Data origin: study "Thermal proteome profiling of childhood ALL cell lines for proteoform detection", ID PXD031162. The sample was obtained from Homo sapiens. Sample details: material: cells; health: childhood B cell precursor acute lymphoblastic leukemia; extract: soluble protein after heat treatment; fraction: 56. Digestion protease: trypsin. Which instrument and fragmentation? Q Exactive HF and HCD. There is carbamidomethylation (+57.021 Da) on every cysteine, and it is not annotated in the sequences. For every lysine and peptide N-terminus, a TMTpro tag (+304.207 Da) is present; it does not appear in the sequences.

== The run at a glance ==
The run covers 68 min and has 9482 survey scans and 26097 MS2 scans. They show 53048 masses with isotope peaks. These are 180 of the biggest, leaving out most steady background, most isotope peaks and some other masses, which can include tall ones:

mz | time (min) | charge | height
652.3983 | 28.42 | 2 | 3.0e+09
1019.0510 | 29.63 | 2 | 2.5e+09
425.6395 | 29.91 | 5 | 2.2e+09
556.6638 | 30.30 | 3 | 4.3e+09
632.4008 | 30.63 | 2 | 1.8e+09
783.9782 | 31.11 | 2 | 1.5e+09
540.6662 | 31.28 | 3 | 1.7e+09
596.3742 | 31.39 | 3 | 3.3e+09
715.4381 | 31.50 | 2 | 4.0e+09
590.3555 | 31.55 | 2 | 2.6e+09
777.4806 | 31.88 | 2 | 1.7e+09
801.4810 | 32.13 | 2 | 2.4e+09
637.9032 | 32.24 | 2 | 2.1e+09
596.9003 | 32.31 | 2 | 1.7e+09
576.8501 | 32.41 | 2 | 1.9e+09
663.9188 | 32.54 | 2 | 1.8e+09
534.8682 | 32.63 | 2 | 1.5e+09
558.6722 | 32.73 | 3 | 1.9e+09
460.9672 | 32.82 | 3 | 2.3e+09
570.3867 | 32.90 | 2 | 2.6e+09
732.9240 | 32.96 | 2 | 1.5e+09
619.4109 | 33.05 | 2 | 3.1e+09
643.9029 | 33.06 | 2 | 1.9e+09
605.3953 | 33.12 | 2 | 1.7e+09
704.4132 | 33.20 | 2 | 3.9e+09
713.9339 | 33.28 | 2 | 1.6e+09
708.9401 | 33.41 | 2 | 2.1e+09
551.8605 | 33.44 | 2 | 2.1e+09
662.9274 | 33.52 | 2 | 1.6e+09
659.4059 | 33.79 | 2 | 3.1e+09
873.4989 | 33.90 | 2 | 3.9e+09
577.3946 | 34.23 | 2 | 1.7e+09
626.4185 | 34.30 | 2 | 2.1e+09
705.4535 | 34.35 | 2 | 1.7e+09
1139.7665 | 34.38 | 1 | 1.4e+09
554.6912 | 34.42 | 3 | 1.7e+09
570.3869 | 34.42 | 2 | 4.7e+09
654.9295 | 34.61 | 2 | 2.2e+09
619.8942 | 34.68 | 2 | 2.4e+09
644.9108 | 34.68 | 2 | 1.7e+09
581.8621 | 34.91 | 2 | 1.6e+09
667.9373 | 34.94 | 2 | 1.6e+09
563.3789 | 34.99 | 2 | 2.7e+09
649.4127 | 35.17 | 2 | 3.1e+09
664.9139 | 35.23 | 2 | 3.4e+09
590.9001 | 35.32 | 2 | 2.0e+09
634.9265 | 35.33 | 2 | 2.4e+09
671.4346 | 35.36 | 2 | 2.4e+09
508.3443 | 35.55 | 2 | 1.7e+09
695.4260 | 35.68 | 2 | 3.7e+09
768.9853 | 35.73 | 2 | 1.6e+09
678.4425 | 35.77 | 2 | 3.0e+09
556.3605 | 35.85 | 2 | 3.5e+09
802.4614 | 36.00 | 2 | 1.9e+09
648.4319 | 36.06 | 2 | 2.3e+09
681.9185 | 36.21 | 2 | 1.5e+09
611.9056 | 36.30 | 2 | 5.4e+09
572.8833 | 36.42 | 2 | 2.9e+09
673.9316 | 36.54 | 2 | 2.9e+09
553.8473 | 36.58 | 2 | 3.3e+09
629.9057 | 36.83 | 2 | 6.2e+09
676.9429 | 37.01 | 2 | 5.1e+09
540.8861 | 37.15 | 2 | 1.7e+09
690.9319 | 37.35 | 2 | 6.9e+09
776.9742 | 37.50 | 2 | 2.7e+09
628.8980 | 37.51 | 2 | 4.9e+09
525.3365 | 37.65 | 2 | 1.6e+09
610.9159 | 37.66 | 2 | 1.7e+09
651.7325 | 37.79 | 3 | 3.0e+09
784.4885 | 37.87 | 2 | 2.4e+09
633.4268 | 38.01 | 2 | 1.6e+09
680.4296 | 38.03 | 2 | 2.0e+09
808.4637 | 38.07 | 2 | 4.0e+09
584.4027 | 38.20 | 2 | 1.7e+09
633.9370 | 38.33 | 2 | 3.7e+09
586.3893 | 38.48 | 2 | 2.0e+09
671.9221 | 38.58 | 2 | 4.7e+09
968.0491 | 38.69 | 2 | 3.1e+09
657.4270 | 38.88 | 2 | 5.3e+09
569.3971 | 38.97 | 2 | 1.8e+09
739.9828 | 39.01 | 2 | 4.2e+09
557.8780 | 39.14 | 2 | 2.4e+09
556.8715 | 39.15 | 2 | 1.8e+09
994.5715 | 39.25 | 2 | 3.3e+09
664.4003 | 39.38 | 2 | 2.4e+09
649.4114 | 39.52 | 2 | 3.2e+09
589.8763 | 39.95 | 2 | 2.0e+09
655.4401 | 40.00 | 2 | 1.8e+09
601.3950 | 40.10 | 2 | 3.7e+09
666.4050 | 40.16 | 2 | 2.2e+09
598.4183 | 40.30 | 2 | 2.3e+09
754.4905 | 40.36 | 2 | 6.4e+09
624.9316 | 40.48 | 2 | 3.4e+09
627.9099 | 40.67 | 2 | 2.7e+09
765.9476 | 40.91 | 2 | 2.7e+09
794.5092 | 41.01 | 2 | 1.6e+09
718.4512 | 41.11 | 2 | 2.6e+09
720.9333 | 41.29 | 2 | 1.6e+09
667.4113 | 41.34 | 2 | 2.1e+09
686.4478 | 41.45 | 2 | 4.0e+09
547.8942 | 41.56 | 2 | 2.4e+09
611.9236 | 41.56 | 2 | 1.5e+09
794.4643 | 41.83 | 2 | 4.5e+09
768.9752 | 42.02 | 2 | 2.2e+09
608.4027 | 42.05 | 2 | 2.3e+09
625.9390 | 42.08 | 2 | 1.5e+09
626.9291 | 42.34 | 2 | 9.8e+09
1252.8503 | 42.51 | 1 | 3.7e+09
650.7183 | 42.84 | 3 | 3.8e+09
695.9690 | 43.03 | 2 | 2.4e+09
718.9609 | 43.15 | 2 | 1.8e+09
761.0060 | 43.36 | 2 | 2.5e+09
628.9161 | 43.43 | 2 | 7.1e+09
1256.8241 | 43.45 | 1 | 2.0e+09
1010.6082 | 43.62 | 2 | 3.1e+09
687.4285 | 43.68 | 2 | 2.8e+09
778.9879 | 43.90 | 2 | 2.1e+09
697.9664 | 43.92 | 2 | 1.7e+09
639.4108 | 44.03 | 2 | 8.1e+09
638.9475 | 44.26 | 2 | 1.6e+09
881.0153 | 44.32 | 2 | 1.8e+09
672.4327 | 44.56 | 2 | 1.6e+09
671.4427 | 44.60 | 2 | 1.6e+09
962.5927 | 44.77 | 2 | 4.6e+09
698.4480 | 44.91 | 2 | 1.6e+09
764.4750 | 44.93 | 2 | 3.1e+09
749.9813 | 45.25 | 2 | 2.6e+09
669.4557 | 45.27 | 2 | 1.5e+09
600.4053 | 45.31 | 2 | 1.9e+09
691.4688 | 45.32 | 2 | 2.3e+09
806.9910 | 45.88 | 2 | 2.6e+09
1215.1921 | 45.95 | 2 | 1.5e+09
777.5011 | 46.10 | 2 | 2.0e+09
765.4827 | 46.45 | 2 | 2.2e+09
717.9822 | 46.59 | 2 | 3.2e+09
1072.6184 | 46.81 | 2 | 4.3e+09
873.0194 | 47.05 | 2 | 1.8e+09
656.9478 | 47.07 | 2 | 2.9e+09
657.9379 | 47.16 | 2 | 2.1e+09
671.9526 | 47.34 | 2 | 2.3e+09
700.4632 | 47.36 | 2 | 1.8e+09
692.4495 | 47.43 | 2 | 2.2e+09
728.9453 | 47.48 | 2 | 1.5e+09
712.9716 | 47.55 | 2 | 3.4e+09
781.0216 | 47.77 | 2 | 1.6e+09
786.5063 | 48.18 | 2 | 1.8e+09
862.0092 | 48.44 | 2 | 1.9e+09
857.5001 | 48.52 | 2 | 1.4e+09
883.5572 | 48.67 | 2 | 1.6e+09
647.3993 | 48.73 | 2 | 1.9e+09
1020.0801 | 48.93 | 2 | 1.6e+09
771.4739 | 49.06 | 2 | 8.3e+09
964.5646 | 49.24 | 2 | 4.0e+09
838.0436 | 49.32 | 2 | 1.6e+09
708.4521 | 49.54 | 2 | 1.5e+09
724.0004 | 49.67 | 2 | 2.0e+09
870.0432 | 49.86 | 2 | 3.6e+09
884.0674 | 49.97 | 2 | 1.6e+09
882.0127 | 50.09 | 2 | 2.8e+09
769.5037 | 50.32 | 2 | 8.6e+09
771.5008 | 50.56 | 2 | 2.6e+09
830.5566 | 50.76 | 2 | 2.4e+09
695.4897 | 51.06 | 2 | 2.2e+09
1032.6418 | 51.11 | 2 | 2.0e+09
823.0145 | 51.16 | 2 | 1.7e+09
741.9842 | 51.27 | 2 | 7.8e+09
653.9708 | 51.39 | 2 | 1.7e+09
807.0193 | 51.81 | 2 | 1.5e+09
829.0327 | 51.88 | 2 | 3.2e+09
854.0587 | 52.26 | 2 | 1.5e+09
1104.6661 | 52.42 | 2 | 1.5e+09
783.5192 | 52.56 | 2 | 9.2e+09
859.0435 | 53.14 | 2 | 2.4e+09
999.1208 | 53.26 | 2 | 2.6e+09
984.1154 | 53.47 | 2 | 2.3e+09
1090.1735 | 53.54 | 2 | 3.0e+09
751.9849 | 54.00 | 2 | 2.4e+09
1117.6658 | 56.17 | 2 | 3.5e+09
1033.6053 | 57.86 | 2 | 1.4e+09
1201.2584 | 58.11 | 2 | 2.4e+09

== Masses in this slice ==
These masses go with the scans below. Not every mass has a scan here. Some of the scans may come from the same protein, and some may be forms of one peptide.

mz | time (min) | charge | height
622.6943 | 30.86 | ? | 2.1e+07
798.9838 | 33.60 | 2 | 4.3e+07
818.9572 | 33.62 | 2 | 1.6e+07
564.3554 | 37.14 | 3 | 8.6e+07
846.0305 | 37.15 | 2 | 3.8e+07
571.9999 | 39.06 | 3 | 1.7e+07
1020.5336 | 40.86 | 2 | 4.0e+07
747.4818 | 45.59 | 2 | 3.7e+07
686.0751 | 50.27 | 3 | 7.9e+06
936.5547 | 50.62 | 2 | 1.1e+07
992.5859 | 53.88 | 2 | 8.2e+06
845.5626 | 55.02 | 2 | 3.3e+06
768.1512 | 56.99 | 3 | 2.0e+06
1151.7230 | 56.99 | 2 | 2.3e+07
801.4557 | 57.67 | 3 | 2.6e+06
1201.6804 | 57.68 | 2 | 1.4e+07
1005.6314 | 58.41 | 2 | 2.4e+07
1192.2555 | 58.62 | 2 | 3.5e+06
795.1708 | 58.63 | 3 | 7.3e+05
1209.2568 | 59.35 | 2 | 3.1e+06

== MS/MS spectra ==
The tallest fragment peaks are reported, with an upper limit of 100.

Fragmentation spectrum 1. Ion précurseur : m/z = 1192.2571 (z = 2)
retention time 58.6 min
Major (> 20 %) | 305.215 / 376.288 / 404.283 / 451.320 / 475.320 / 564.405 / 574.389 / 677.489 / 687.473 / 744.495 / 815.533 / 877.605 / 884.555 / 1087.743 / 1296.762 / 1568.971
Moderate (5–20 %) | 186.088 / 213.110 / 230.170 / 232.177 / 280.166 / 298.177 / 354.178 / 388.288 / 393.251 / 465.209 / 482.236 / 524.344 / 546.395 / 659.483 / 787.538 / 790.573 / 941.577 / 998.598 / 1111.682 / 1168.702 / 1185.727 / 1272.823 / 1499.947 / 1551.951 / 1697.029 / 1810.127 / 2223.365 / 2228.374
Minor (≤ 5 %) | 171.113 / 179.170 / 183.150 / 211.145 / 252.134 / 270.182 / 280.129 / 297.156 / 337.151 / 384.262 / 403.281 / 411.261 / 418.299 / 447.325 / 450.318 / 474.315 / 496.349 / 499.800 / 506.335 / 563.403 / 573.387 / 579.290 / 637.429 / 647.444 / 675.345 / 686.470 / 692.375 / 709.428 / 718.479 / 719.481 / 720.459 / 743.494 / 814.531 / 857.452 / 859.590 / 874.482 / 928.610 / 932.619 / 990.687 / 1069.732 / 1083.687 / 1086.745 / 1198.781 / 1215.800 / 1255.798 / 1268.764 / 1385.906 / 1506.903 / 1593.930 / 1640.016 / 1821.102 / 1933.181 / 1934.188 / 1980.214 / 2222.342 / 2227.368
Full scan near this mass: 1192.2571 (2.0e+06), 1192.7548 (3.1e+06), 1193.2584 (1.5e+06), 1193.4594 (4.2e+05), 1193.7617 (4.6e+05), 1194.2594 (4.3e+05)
Fragment matches:
* 451.320 = y1
* 564.405 = y2
* 677.489 = y3
* 790.573 = y4
* 877.605 = y5
* 990.687 = y6
* 1087.743 = y7
* 1215.800 = y8
* 1272.823 = y9
* 1385.906 = y10
* 1499.947 = y12
* 1568.971 = y13
* 1640.016 = y14
* 1697.029 = y15
* 1810.127 = y16
* 1980.214 = y18
* 404.283 = b1
* 475.320 = b2
* 574.389 = b3
* 687.473 = b4
* 744.495 = b5
* 815.533 = b6
* 884.555 = b7
* 941.577 = b8
* 998.598 = b9
* 1111.682 = b10
* 1168.702 = b11
* 1296.762 = b12
* 1506.903 = b14
* 1593.930 = b15
* 1933.181 = b18
* 659.483 = y3-H2O
* 859.590 = y5-H2O
* 1069.732 = y7-H2O
* 1198.781 = y8-NH3
* 1255.798 = y9-NH3
* 1551.951 = y13-NH3
* 376.288 = a1
* 447.325 = a2
* 546.395 = a3
* 787.538 = a6
* 1083.687 = a10
* 1268.764 = a12
* 171.113 = AV internal
* 183.150 = PL-CO internal
* 186.088 = GQ internal
* 211.145 = PL internal
* 270.182 = VLG internal
* 280.166 = PLS-H2O internal
* 297.156 = S(-18.01)GGI internal
* 298.177 = PLS internal
* 411.261 = PLSL internal
* 524.344 = PLSLL internal
* 637.429 = PLSLLL internal
* 305.215 = intact tag
* 1934.188 = b18 isotope
Putative peptide: VAVLGAS(-18.01)GGIGQPLSLLLK, 90%

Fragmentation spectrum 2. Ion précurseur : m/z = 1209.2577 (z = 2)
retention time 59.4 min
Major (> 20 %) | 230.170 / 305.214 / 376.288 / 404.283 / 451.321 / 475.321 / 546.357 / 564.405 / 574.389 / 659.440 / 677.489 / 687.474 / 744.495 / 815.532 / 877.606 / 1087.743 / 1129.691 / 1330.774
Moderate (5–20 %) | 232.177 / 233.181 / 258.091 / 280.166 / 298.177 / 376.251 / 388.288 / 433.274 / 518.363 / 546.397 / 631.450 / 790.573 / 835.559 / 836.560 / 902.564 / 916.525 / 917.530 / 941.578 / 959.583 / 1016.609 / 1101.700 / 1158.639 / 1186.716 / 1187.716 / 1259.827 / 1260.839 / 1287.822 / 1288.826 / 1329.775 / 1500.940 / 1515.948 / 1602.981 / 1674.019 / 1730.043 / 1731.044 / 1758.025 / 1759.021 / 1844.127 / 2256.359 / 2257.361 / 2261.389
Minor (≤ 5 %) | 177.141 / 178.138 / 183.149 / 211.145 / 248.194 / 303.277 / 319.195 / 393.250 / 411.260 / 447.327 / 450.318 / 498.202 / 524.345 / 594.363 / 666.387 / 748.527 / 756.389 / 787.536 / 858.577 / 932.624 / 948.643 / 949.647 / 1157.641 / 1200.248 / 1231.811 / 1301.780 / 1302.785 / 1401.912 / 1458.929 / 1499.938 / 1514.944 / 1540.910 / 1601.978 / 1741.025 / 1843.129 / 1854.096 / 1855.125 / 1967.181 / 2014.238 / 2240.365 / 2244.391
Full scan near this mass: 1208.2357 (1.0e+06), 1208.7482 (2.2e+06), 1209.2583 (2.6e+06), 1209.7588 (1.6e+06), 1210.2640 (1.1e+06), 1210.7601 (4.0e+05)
Fragment matches: no ion series assigned
Putative peptide: not identified

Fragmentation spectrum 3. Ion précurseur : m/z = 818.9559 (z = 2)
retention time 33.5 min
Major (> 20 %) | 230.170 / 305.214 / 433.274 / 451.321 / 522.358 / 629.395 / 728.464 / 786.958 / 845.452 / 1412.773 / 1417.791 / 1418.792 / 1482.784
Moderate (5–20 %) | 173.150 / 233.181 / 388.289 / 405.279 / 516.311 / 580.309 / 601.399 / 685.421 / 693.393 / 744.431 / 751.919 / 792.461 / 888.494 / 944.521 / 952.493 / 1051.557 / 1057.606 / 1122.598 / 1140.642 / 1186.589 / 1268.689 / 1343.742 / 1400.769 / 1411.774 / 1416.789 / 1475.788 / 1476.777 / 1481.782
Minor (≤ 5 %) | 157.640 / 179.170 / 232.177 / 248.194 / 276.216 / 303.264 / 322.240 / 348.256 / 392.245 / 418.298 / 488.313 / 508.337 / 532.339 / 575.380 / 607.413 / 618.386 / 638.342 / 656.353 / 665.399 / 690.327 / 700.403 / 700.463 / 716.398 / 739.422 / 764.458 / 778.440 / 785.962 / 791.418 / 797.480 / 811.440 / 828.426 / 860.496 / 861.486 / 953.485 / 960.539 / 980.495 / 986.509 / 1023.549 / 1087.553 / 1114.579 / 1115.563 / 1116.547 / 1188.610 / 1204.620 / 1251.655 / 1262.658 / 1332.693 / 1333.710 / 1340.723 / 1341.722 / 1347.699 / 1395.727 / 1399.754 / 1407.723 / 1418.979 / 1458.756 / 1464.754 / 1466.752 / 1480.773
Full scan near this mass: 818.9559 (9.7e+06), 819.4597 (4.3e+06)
Fragment matches:
* 451.321 = y1
* 522.358 = y2
* 685.421 = y3
* 845.452 = y4
* 944.521 = y5
* 1057.606 = y6
* 433.274 = b1
* 580.309 = b2
* 693.393 = b3
* 792.461 = b4
* 952.493 = b5
* 1115.563 = b6
* 1186.589 = b7
* 828.426 = y4-NH3
* 1140.642 = y7-CH4SO
* 516.311 = b2-CH4SO
* 629.395 = b3-CH4SO
* 728.464 = b4-CH4SO
* 888.494 = b5-CH4SO
* 1051.557 = b6-CH4SO
* 1122.598 = b7-CH4SO
* 405.279 = a1
* 665.399 = a3
* 786.958 = precursor-CH4SO++
* 305.214 = intact tag
Putative peptide: QM(+15.99)LVCYAK, 99%

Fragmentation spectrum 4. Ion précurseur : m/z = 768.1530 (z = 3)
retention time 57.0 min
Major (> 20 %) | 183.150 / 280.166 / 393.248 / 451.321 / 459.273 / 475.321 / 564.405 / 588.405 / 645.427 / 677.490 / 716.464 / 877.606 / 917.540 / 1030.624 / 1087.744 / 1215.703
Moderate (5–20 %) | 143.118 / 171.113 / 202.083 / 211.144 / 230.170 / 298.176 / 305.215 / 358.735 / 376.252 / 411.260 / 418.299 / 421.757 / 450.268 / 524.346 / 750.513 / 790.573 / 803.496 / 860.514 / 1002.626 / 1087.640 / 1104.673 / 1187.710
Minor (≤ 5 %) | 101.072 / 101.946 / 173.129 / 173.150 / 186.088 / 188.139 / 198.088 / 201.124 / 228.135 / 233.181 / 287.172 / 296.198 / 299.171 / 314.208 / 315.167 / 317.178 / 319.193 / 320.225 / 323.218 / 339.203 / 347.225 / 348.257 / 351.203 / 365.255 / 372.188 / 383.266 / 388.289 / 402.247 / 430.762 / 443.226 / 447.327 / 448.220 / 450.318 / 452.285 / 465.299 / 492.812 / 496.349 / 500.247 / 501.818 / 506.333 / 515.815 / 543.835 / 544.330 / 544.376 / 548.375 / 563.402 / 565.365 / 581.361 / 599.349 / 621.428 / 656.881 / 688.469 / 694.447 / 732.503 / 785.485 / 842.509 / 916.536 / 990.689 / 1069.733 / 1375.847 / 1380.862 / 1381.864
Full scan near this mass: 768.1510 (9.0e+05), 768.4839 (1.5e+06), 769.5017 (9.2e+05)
Relative to scan 1, the neutral mass is about 81.06 Da lighter. The peaks in common include that scan's y1, y2, y3, y4, y5, y6 and y7. Shifted by that mass: that scan's b7 to 803.496 (b6 here), b8 to 860.514 (b7 here), b9 to 917.540 (b8 here), b10 to 1030.624 (b9 here), b11 to 1087.640 (b10 here).
Fragment matches:
* 451.321 = y1
* 564.405 = y2
* 677.490 = y3
* 790.573 = y4
* 877.606 = y5
* 990.689 = y6
* 1087.744 = y7
* 544.376 = y7++
* 376.252 = b1
* 475.321 = b2
* 588.405 = b3
* 645.427 = b4
* 716.464 = b5
* 803.496 = b6
* 860.514 = b7
* 917.540 = b8
* 1030.624 = b9
* 1087.640 = b10
* 1215.703 = b11
* 1069.733 = y7-H2O
* 785.485 = b6-H2O
* 842.509 = b7-H2O
* 348.257 = a1
* 447.327 = a2
* 688.469 = a5
* 1002.626 = a9
* 1187.710 = a11
* 143.118 = LG-CO internal
* 171.113 = LG internal
* 173.129 = LS-CO internal
* 183.150 = PL-CO internal
* 186.088 = GQ internal
* 201.124 = LS internal
* 202.083 = SGG internal
* 211.144 = PL internal
* 228.135 = GGI internal
* 280.166 = PLS-H2O internal
* 296.198 = LSL-H2O internal
* 298.176 = PLS internal
* 299.171 = IGQ internal
* 314.208 = LSL internal
* 315.167 = SGGI internal
* 339.203 = QPL internal
* 411.260 = PLSL internal
* 524.346 = PLSLL internal
* 101.072 = Imm-Q
* 305.215 = intact tag
Putative peptide: AVLGASGGIGQPLSLLLK, 99%

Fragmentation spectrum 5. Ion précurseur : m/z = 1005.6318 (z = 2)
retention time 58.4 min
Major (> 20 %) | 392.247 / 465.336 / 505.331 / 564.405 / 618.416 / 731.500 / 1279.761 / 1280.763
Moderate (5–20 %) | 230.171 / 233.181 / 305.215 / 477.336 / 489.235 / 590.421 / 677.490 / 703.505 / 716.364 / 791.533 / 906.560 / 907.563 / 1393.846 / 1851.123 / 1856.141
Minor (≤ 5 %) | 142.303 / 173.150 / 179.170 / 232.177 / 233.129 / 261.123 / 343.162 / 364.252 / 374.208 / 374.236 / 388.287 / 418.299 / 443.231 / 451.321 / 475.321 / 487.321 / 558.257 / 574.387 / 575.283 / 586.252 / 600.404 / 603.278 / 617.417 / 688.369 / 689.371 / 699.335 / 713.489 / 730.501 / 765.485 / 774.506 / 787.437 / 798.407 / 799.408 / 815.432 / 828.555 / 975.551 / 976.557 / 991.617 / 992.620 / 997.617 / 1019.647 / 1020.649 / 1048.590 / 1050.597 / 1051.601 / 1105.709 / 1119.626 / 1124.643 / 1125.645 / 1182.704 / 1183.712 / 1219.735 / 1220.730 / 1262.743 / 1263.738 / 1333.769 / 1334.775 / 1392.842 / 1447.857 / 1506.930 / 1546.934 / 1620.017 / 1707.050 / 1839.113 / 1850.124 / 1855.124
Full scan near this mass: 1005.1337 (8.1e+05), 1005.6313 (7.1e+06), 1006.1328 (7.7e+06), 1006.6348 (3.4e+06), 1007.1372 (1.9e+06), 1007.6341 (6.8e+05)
Fragment matches: no ion series assigned
Putative peptide: no confident match

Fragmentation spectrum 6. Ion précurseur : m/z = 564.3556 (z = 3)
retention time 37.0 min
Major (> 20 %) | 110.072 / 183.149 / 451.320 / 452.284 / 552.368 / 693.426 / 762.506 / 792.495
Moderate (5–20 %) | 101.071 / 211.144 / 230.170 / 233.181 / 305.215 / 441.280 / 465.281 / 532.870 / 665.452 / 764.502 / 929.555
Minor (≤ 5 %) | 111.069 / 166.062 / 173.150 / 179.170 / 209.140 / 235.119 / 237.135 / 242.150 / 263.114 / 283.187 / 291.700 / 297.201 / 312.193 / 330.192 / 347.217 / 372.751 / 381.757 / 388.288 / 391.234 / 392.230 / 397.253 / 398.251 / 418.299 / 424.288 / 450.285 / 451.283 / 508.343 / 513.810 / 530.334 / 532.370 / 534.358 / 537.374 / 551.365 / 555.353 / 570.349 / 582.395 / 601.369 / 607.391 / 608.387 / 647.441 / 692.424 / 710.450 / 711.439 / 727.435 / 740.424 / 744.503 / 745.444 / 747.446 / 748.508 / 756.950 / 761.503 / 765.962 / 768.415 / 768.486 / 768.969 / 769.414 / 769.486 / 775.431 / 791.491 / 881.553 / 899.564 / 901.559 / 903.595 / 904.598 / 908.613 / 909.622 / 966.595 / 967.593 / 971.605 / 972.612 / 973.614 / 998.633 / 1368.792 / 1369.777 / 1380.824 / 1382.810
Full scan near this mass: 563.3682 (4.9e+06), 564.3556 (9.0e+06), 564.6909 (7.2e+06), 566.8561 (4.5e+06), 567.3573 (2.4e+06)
Fragment matches:
* 451.320 = y1
* 552.368 = y2
* 665.452 = y3
* 762.506 = y4
* 381.757 = y4++
* 899.564 = y5
* 450.285 = y5++
* 998.633 = y6
* 452.284 = b1
* 693.426 = b3
* 792.495 = b4
* 929.555 = b5
* 465.281 = b5++
* 513.810 = b6++
* 570.349 = b7++
* 534.358 = y2-H2O
* 647.441 = y3-H2O
* 372.751 = y4-H2O++
* 881.553 = y5-H2O
* 441.280 = y5-H2O++
* 424.288 = a1
* 537.374 = a2
* 764.502 = a4
* 901.559 = a5
* 183.149 = PI-CO internal
* 209.140 = VH-CO internal
* 211.144 = PI internal
* 235.119 = HP internal
* 237.135 = VH internal
* 242.150 = IQ internal
* 312.193 = PIT internal
* 101.071 = Imm-Q
* 110.072 = Imm-H
* 305.215 = intact tag
Putative peptide: FIQVHPITK, 99%

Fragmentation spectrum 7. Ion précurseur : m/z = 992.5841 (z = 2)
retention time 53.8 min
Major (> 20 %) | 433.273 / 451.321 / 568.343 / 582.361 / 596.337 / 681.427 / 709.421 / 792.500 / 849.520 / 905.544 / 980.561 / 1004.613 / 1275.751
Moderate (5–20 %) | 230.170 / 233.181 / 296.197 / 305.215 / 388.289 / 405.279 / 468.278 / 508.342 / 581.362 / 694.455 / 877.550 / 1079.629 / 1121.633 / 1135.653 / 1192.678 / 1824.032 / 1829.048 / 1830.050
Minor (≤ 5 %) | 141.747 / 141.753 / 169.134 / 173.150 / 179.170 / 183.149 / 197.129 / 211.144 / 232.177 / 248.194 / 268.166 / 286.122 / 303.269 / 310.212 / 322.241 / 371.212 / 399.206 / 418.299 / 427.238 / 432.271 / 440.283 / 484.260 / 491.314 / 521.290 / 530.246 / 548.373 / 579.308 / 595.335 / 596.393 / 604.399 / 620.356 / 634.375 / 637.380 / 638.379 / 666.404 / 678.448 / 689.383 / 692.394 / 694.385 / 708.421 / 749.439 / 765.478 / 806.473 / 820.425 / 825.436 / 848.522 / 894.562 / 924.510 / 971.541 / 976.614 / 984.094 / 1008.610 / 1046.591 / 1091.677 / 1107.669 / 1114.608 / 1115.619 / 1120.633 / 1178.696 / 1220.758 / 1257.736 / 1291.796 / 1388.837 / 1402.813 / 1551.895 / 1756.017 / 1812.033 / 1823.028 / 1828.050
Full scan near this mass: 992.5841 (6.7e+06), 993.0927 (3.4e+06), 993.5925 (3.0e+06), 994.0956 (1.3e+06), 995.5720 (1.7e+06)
Fragment matches:
* 451.321 = y1
* 582.361 = y2
* 792.500 = y4
* 849.520 = y5
* 980.561 = y6
* 1079.629 = y7
* 1178.696 = y8
* 1275.751 = y9
* 638.379 = y9++
* 1388.837 = y10
* 1551.895 = y11
* 433.273 = b1
* 596.337 = b2
* 709.421 = b3
* 806.473 = b4
* 905.544 = b5
* 1004.613 = b6
* 1135.653 = b7
* 1192.678 = b8
* 1402.813 = b10
* 579.308 = b2-NH3
* 692.394 = b3-NH3
* 405.279 = a1
* 568.343 = a2
* 681.427 = a3
* 877.550 = a5
* 976.614 = a6
* 169.134 = PV-CO internal
* 183.149 = LP-CO internal
* 197.129 = PV internal
* 211.144 = LP internal
* 268.166 = GPL internal
* 286.122 = MGP internal
* 296.197 = PVV internal
* 310.212 = LPV internal
* 399.206 = MGPL internal
* 427.238 = PVVM internal
* 484.260 = PVVMG internal
* 305.215 = intact tag
Putative peptide: QYLPVVMGPLMK, 99%

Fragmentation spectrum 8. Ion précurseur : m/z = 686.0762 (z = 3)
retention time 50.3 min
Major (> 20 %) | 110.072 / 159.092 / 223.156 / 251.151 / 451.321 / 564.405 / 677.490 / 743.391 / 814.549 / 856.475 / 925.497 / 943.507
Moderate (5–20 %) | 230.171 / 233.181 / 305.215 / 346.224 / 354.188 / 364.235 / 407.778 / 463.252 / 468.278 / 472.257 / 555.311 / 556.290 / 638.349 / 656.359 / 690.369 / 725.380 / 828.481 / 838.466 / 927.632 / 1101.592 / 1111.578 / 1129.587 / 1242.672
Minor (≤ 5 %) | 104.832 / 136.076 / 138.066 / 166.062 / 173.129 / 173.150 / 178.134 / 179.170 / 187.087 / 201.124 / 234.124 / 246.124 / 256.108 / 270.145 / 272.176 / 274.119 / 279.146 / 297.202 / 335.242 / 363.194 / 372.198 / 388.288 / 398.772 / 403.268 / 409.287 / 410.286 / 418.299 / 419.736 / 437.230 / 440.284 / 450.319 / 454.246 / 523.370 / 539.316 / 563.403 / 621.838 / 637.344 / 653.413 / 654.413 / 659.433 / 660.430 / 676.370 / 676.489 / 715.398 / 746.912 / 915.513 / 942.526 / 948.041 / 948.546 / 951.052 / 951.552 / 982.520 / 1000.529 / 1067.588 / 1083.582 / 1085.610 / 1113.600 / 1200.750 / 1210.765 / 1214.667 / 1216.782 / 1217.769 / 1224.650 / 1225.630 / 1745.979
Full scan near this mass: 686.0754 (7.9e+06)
Fragment matches:
* 451.321 = y1
* 564.405 = y2
* 677.490 = y3
* 814.549 = y4
* 407.778 = y4++
* 927.632 = y5
* 1200.750 = y7
* 468.278 = b1
* 555.311 = b2
* 656.359 = b3
* 743.391 = b4
* 856.475 = b5
* 943.507 = b6
* 1129.587 = b7
* 1242.672 = b8
* 690.369 = b9++
* 746.912 = b10++
* 638.349 = b3-H2O
* 725.380 = b4-H2O
* 838.466 = b5-H2O
* 925.497 = b6-H2O
* 1111.578 = b7-H2O
* 1224.650 = b8-H2O
* 440.284 = a1
* 715.398 = a4
* 828.481 = a5
* 915.513 = a6
* 1101.592 = a7
* 173.129 = SL-CO internal
* 201.124 = SL internal
* 223.156 = IH-CO internal
* 246.124 = SW-CO internal
* 251.151 = IH internal
* 256.108 = SW-H2O internal
* 274.119 = SW internal
* 364.235 = IHL internal
* 437.230 = WIH internal
* 110.072 = Imm-H
* 136.076 = Imm-Y
* 159.092 = Imm-W
* 305.215 = intact tag
Putative peptide: YSTSLSWIHLLK, 99%

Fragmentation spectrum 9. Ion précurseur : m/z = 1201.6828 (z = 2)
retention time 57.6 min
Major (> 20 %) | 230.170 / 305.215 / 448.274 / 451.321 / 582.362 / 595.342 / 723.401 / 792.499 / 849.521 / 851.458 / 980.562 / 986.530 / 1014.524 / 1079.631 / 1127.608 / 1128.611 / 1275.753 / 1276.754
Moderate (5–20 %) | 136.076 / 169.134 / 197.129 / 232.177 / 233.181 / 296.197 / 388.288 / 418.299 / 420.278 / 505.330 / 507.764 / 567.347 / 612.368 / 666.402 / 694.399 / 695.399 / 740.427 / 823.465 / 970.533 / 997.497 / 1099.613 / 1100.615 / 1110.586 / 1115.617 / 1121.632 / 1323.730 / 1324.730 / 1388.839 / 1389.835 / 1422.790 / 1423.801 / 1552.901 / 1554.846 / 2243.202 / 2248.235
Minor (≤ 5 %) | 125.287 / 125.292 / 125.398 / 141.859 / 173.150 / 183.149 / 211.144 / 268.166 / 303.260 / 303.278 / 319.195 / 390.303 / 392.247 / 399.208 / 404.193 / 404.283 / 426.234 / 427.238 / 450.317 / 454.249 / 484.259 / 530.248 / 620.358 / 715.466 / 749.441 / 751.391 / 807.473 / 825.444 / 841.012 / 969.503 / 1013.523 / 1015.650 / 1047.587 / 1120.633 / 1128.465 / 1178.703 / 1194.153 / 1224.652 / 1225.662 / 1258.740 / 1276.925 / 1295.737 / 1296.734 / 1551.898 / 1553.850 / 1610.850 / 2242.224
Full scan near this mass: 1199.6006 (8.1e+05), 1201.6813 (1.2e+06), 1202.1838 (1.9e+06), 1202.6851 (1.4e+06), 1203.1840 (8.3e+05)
Against scan 7, the neutral mass is about 418.20 Da heavier. Shared peaks include scan 7's y4, y5, y6, y7, y8, y9, y10 and y11. Shifted by that mass: that scan's b1 to 851.458 (b4 here), b2 to 1014.524 (b5 here), b3 to 1127.608 (b6 here), b4 to 1224.652 (b7 here), b5 to 1323.730 (b8 here).
Fragment matches:
* 451.321 = y1
* 582.362 = y2
* 792.499 = y4
* 849.521 = y5
* 980.562 = y6
* 1079.631 = y7
* 1178.703 = y8
* 1275.753 = y9
* 1388.839 = y10
* 1551.898 = y11
* 448.274 = b1
* 595.342 = b2
* 723.401 = b3
* 851.458 = b4
* 1014.524 = b5
* 1127.608 = b6
* 1224.652 = b7
* 1323.730 = b8
* 1422.790 = b9
* 1553.850 = b10
* 1610.850 = b11
* 997.497 = b5-NH3
* 1110.586 = b6-NH3
* 420.278 = a1
* 567.347 = a2
* 695.399 = a3
* 823.465 = a4
* 986.530 = a5
* 1099.613 = a6
* 1295.737 = a8
* 169.134 = PV-CO internal
* 183.149 = LP-CO internal
* 197.129 = PV internal
* 211.144 = LP internal
* 268.166 = GPL internal
* 296.197 = PVV internal
* 399.208 = MGPL internal
* 404.193 = FQQ internal
* 427.238 = PVVM internal
* 484.259 = PVVMG internal
* 136.076 = Imm-Y
* 305.215 = intact tag
* 1100.615 = a6 isotope
* 1128.611 = b6 isotope
* 1225.662 = b7 isotope
* 1276.754 = y9 isotope
* 1296.734 = a8 isotope
* 1389.835 = y10 isotope
* 1423.801 = b9 isotope
* 1552.901 = y11 isotope
* 1554.846 = b10 isotope
Putative peptide: E(+14.02)FQQYLPVVMGPLMK, 90%

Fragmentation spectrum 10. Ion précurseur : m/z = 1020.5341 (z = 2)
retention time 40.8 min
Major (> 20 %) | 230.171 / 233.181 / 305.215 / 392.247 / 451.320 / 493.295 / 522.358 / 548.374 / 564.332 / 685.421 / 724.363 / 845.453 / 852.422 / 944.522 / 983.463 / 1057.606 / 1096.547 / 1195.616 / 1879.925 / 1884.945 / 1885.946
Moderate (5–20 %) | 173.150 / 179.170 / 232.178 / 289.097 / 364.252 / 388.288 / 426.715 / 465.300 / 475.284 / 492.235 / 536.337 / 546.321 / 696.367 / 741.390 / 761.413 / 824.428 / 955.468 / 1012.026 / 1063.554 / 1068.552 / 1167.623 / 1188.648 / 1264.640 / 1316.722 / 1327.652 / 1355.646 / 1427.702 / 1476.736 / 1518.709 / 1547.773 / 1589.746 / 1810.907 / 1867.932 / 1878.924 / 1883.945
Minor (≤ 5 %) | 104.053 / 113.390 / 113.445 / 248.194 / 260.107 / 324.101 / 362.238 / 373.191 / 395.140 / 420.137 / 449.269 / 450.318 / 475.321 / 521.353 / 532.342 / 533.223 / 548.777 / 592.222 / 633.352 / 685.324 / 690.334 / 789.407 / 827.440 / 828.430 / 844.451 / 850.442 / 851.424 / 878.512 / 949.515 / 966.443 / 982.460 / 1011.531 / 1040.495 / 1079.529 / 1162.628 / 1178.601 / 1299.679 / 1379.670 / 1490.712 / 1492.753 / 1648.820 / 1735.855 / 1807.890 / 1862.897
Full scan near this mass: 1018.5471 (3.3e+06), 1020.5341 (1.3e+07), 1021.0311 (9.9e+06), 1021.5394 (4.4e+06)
Against scan 3, this peptide measures about 403.16 Da heavier. The peaks in common include that scan's y1, y2, y3, y4, y5 and y6. Moved by the same mass: that scan's b2 to 983.463 (b6 here), b3 to 1096.547 (b7 here), b4 to 1195.616 (b8 here), b5 to 1355.646 (b9 here), b6 to 1518.709 (b10 here).
Fragment matches:
* 451.320 = y1
* 522.358 = y2
* 685.421 = y3
* 845.453 = y4
* 944.522 = y5
* 1057.606 = y6
* 1188.648 = y7
* 1476.736 = y9
* 1547.773 = y10
* 1648.820 = y11
* 392.247 = b1
* 493.295 = b2
* 564.332 = b3
* 724.363 = b4
* 852.422 = b5
* 983.463 = b6
* 1096.547 = b7
* 1195.616 = b8
* 1355.646 = b9
* 1518.709 = b10
* 1589.746 = b11
* 827.440 = y4-H2O
* 828.430 = y4-NH3
* 1299.679 = y8-NH3
* 475.284 = b2-H2O
* 546.321 = b3-H2O
* 966.443 = b6-NH3
* 1079.529 = b7-NH3
* 364.252 = a1
* 465.300 = a2
* 536.337 = a3
* 696.367 = a4
* 824.428 = a5
* 955.468 = a6
* 1068.552 = a7
* 1167.623 = a8
* 1327.652 = a9
* 1490.712 = a10
* 1011.531 = precursor-H2O++
* 1012.026 = precursor-NH3++
* 260.107 = QM internal
* 289.097 = CQ internal
* 324.101 = CY internal
* 373.191 = QML internal
* 395.140 = CYA internal
* 420.137 = CQM internal
* 533.223 = CQML internal
* 104.053 = Imm-M
* 305.215 = intact tag
Putative peptide: STACQMLVCYAK, 99%

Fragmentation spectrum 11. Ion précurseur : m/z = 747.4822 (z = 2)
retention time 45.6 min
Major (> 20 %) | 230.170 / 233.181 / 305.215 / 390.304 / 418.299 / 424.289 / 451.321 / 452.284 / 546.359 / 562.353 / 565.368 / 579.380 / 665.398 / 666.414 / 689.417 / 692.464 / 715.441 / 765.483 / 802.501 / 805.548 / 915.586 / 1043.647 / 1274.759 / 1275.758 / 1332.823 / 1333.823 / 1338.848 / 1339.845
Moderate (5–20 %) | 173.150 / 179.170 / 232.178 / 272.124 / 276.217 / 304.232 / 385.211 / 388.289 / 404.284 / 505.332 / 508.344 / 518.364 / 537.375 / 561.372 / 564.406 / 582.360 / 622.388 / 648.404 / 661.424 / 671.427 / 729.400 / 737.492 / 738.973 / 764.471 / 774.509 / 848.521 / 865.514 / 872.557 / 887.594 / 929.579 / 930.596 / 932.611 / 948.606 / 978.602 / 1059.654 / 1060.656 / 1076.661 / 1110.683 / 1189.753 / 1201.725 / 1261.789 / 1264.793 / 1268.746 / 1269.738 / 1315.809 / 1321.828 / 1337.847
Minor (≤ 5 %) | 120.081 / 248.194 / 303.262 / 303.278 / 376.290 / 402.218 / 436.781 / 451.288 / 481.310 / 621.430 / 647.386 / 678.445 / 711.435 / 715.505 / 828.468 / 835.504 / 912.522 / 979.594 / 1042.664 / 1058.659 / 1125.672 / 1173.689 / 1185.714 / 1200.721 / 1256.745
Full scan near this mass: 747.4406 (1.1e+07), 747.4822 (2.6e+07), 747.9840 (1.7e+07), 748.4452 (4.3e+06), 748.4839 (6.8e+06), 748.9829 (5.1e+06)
Fragment matches:
* 451.321 = y1
* 579.380 = y2
* 692.464 = y3
* 805.548 = y4
* 948.606 = y5
* 1076.661 = y6
* 418.299 = b1
* 546.359 = b2
* 689.417 = b3
* 802.501 = b4
* 915.586 = b5
* 1043.647 = b6
* 561.372 = y2-H2O
* 562.353 = y2-NH3
* 930.596 = y5-H2O
* 1058.659 = y6-H2O
* 390.304 = a1
* 518.364 = a2
* 661.424 = a3
* 774.509 = a4
* 887.594 = a5
* 738.973 = precursor-NH3++
* 385.211 = QE(+14.02)L internal
* 305.215 = intact tag
Putative peptide: LQE(+14.02)LIQK, 90%

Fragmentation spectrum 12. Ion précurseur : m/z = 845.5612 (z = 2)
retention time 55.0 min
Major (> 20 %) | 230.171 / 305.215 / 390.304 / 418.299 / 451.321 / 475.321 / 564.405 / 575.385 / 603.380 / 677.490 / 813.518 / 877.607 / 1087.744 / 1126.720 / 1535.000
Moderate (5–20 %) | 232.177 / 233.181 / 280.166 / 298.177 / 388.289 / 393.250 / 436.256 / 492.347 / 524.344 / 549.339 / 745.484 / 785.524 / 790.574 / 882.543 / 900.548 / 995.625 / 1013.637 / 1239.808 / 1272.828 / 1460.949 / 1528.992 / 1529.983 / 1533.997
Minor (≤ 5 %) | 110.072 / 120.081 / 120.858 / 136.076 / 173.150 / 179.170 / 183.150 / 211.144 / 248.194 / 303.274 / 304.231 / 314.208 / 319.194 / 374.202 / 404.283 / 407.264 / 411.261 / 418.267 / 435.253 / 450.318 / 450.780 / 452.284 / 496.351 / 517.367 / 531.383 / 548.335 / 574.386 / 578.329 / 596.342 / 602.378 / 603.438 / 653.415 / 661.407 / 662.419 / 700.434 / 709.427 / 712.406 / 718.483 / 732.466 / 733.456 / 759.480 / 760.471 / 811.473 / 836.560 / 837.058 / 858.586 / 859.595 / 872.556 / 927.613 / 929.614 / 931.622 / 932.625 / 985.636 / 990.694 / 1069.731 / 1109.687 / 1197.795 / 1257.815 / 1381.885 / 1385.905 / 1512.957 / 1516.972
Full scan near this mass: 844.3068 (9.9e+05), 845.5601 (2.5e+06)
Compared with scan 4, the neutral mass is about 612.33 Da lighter. The peaks in common include that scan's y1, y2, y3, y4, y5, y6 and y7. Shifted by that mass: that scan's b9 to 418.299 (b1 here), b10 to 475.321 (b2 here), b11 to 603.380 (b3 here).
Fragment matches:
* 451.321 = y1
* 564.405 = y2
* 677.490 = y3
* 790.574 = y4
* 877.607 = y5
* 990.694 = y6
* 1087.744 = y7
* 1272.828 = y9
* 418.299 = b1
* 475.321 = b2
* 603.380 = b3
* 700.434 = b4
* 813.518 = b5
* 900.548 = b6
* 1013.637 = b7
* 1126.720 = b8
* 1239.808 = b9
* 859.595 = y5-H2O
* 1069.731 = y7-H2O
* 1197.795 = y8-H2O
* 882.543 = b6-H2O
* 995.625 = b7-H2O
* 1109.687 = b8-NH3
* 390.304 = a1
* 575.385 = a3
* 785.524 = a5
* 872.556 = a6
* 985.636 = a7
* 836.560 = precursor-H2O++
* 183.150 = PL-CO internal
* 211.144 = PL internal
* 280.166 = PLS-H2O internal
* 298.177 = PLS internal
* 314.208 = LSL internal
* 411.261 = PLSL internal
* 524.344 = PLSLL internal
* 305.215 = intact tag
Putative peptide: IGQPLSLLLK, 99%

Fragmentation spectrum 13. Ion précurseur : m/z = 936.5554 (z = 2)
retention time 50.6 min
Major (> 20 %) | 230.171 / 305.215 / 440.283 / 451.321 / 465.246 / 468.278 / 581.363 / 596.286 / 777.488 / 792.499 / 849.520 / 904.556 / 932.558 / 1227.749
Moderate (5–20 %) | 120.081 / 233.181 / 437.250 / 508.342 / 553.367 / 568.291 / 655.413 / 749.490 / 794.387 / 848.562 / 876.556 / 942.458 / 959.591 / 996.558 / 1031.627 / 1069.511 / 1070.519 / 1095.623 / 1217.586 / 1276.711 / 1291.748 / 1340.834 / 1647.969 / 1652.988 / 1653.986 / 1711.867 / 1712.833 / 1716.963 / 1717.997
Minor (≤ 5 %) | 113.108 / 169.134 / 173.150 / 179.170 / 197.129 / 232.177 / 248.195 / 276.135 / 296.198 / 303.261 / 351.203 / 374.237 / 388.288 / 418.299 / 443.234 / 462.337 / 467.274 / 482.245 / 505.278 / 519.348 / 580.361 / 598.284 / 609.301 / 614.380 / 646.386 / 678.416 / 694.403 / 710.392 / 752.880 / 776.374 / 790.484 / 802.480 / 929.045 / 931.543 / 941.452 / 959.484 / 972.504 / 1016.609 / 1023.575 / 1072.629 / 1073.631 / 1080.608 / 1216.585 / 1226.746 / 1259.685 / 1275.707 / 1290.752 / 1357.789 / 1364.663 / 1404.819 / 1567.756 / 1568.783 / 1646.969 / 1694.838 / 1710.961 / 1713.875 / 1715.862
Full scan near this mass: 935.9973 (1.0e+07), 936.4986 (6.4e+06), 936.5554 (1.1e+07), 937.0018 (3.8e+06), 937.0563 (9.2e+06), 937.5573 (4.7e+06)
Compared with scan 7, the neutral mass is about 112.06 Da lighter. Recurring here: that scan's y1, y4 and y5. Moved by the same mass: scan 7's b8 to 1080.608 (b7 here), b10 to 1290.752 (b9 here).
Fragment matches:
* 451.321 = y1
* 792.499 = y4
* 849.520 = y5
* 996.558 = y6
* 1095.623 = y7
* 1291.748 = y9
* 1404.819 = y10
* 468.278 = b1
* 581.363 = b2
* 678.416 = b3
* 777.488 = b4
* 876.556 = b5
* 1080.608 = b7
* 1290.752 = b9
* 932.558 = y6-CH4SO
* 1031.627 = y7-CH4SO
* 1227.749 = y9-CH4SO
* 1340.834 = y10-CH4SO
* 694.403 = y10-NH3++
* 959.591 = b6-CH4SO
* 1016.609 = b7-CH4SO
* 1226.746 = b9-CH4SO
* 1357.789 = b10-CH4SO
* 440.283 = a1
* 553.367 = a2
* 749.490 = a4
* 848.562 = a5
* 904.556 = precursor-CH4SO++
* 169.134 = PV-CO internal
* 197.129 = PV internal
* 296.198 = PVV internal
* 443.234 = PVVM(+15.99) internal
* 305.215 = intact tag
Putative peptide: YLPVVM(+15.99)GPLMK, 99%

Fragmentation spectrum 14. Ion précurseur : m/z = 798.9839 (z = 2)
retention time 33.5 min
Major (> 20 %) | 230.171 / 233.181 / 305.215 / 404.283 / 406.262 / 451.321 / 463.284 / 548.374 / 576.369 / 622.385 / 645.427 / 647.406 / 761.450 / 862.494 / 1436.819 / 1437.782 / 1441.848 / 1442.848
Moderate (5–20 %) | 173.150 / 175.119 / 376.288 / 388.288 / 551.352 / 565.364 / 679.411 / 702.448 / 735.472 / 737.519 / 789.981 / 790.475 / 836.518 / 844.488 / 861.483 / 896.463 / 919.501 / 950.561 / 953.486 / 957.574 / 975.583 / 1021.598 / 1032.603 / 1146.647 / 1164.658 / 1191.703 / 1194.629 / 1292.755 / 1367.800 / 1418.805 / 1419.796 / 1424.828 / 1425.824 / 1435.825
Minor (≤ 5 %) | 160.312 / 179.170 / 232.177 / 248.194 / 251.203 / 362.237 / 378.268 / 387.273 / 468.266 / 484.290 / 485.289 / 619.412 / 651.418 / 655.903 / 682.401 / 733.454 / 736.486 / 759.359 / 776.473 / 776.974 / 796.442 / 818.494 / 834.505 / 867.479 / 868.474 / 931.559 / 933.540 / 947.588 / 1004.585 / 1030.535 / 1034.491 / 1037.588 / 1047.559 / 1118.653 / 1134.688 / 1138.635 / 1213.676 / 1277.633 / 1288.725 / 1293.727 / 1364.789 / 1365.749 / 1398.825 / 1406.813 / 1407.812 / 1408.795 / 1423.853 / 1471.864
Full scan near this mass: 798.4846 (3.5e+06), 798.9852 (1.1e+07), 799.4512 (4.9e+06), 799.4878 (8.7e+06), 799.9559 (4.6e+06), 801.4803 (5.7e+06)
Fragment matches:
* 451.321 = y1
* 565.364 = y2
* 622.385 = y3
* 735.472 = y4
* 836.518 = y5
* 950.561 = y6
* 1021.598 = y7
* 1134.688 = y8
* 1191.703 = y9
* 406.262 = b1
* 463.284 = b2
* 576.369 = b3
* 647.406 = b4
* 761.450 = b5
* 862.494 = b6
* 975.583 = b7
* 1032.603 = b8
* 1146.647 = b9
* 933.540 = y6-NH3
* 844.488 = b6-H2O
* 957.574 = b7-H2O
* 378.268 = a1
* 548.374 = a3
* 619.412 = a4
* 733.454 = a5
* 834.505 = a6
* 947.588 = a7
* 1118.653 = a9
* 789.981 = precursor-H2O++
* 790.475 = precursor-NH3++
* 305.215 = intact tag
Putative peptide: TGIANTLGNK, 99%

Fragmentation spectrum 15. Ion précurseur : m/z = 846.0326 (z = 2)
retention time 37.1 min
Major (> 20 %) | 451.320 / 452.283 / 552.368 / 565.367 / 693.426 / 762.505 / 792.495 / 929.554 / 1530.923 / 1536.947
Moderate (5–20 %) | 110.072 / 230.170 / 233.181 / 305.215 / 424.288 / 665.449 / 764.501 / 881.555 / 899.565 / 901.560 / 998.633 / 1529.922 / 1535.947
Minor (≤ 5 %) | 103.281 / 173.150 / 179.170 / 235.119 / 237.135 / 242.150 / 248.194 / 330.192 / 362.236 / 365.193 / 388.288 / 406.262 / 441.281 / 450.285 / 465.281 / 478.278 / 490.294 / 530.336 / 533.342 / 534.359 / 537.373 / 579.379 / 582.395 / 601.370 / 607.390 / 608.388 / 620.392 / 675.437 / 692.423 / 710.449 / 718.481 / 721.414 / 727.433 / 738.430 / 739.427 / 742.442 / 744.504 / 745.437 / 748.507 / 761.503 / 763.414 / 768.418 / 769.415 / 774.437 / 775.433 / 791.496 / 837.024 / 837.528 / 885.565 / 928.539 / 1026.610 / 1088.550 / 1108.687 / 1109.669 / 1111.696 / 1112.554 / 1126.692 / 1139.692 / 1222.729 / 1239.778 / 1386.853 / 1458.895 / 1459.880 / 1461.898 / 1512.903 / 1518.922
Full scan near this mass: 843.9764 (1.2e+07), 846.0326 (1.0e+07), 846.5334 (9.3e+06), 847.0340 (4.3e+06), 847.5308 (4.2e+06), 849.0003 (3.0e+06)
The same neutral mass as scan 6, in a different charge state and at about the same time. The peaks in common include that scan's b5++, y1, y2, y3, y4, y5, y5++ and y6.
Fragment matches:
* 451.320 = y1
* 552.368 = y2
* 665.449 = y3
* 762.505 = y4
* 899.565 = y5
* 450.285 = y5++
* 998.633 = y6
* 1126.692 = y7
* 1239.778 = y8
* 620.392 = y8++
* 452.283 = b1
* 565.367 = b2
* 693.426 = b3
* 792.495 = b4
* 929.554 = b5
* 465.281 = b5++
* 1026.610 = b6
* 1139.692 = b7
* 534.359 = y2-H2O
* 881.555 = y5-H2O
* 441.281 = y5-H2O++
* 1108.687 = y7-H2O
* 1109.669 = y7-NH3
* 1222.729 = b8-H2O
* 424.288 = a1
* 537.373 = a2
* 764.501 = a4
* 901.560 = a5
* 1111.696 = a7
* 837.024 = precursor-H2O++
* 235.119 = HP internal
* 237.135 = VH internal
* 242.150 = IQ internal
* 365.193 = QVH internal
* 478.278 = IQVH internal
* 110.072 = Imm-H
* 305.215 = intact tag
* 837.528 = precursor-H2O++ isotope
Putative peptide: FIQVHPITK, 99%

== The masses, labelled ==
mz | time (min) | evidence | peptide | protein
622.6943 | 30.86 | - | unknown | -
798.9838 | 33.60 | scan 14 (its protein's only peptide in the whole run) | TGIANTLGNK | INPP5D (or a close relative) (rests on one peptide)
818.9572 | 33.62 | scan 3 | QM(+15.99)LVCYAK | IPO5
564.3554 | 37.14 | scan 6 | FIQVHPITK | RBM12
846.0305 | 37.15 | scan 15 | FIQVHPITK | RBM12
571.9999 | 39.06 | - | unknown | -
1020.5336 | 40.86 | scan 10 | STACQMLVCYAK | IPO5
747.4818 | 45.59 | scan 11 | LQE(+14.02)LIQK | IPO5
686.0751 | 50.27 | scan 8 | YSTSLSWIHLLK | TBC1D23
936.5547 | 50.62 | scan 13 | YLPVVM(+15.99)GPLMK | IPO5
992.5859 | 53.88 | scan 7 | QYLPVVMGPLMK | IPO5
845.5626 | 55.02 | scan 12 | IGQPLSLLLK | MDH2
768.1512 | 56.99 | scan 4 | AVLGASGGIGQPLSLLLK | MDH2
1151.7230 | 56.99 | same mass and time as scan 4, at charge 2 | AVLGASGGIGQPLSLLLK | MDH2
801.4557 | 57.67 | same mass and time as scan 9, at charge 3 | E(+14.02)FQQYLPVVMGPLMK | IPO5
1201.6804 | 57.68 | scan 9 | E(+14.02)FQQYLPVVMGPLMK | IPO5
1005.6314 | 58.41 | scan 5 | unknown | -
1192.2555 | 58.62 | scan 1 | VAVLGAS(-18.01)GGIGQPLSLLLK | MDH2
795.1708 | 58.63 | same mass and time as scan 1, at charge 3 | VAVLGAS(-18.01)GGIGQPLSLLLK | MDH2
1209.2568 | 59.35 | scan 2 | unknown | -

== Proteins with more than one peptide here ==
- Scans 1, 4 and 12: 3 peptides of Malate dehydrogenase, mitochondrial (MDH2, P40926). These scans cover residues 27-45 of its 338 residues.
- Scans 3, 7, 9, 10, 11 and 13: 6 peptides of Importin-5 (IPO5, O00410). These scans cover residues 497-503, 618-632 and 679-690 of its 1097 residues.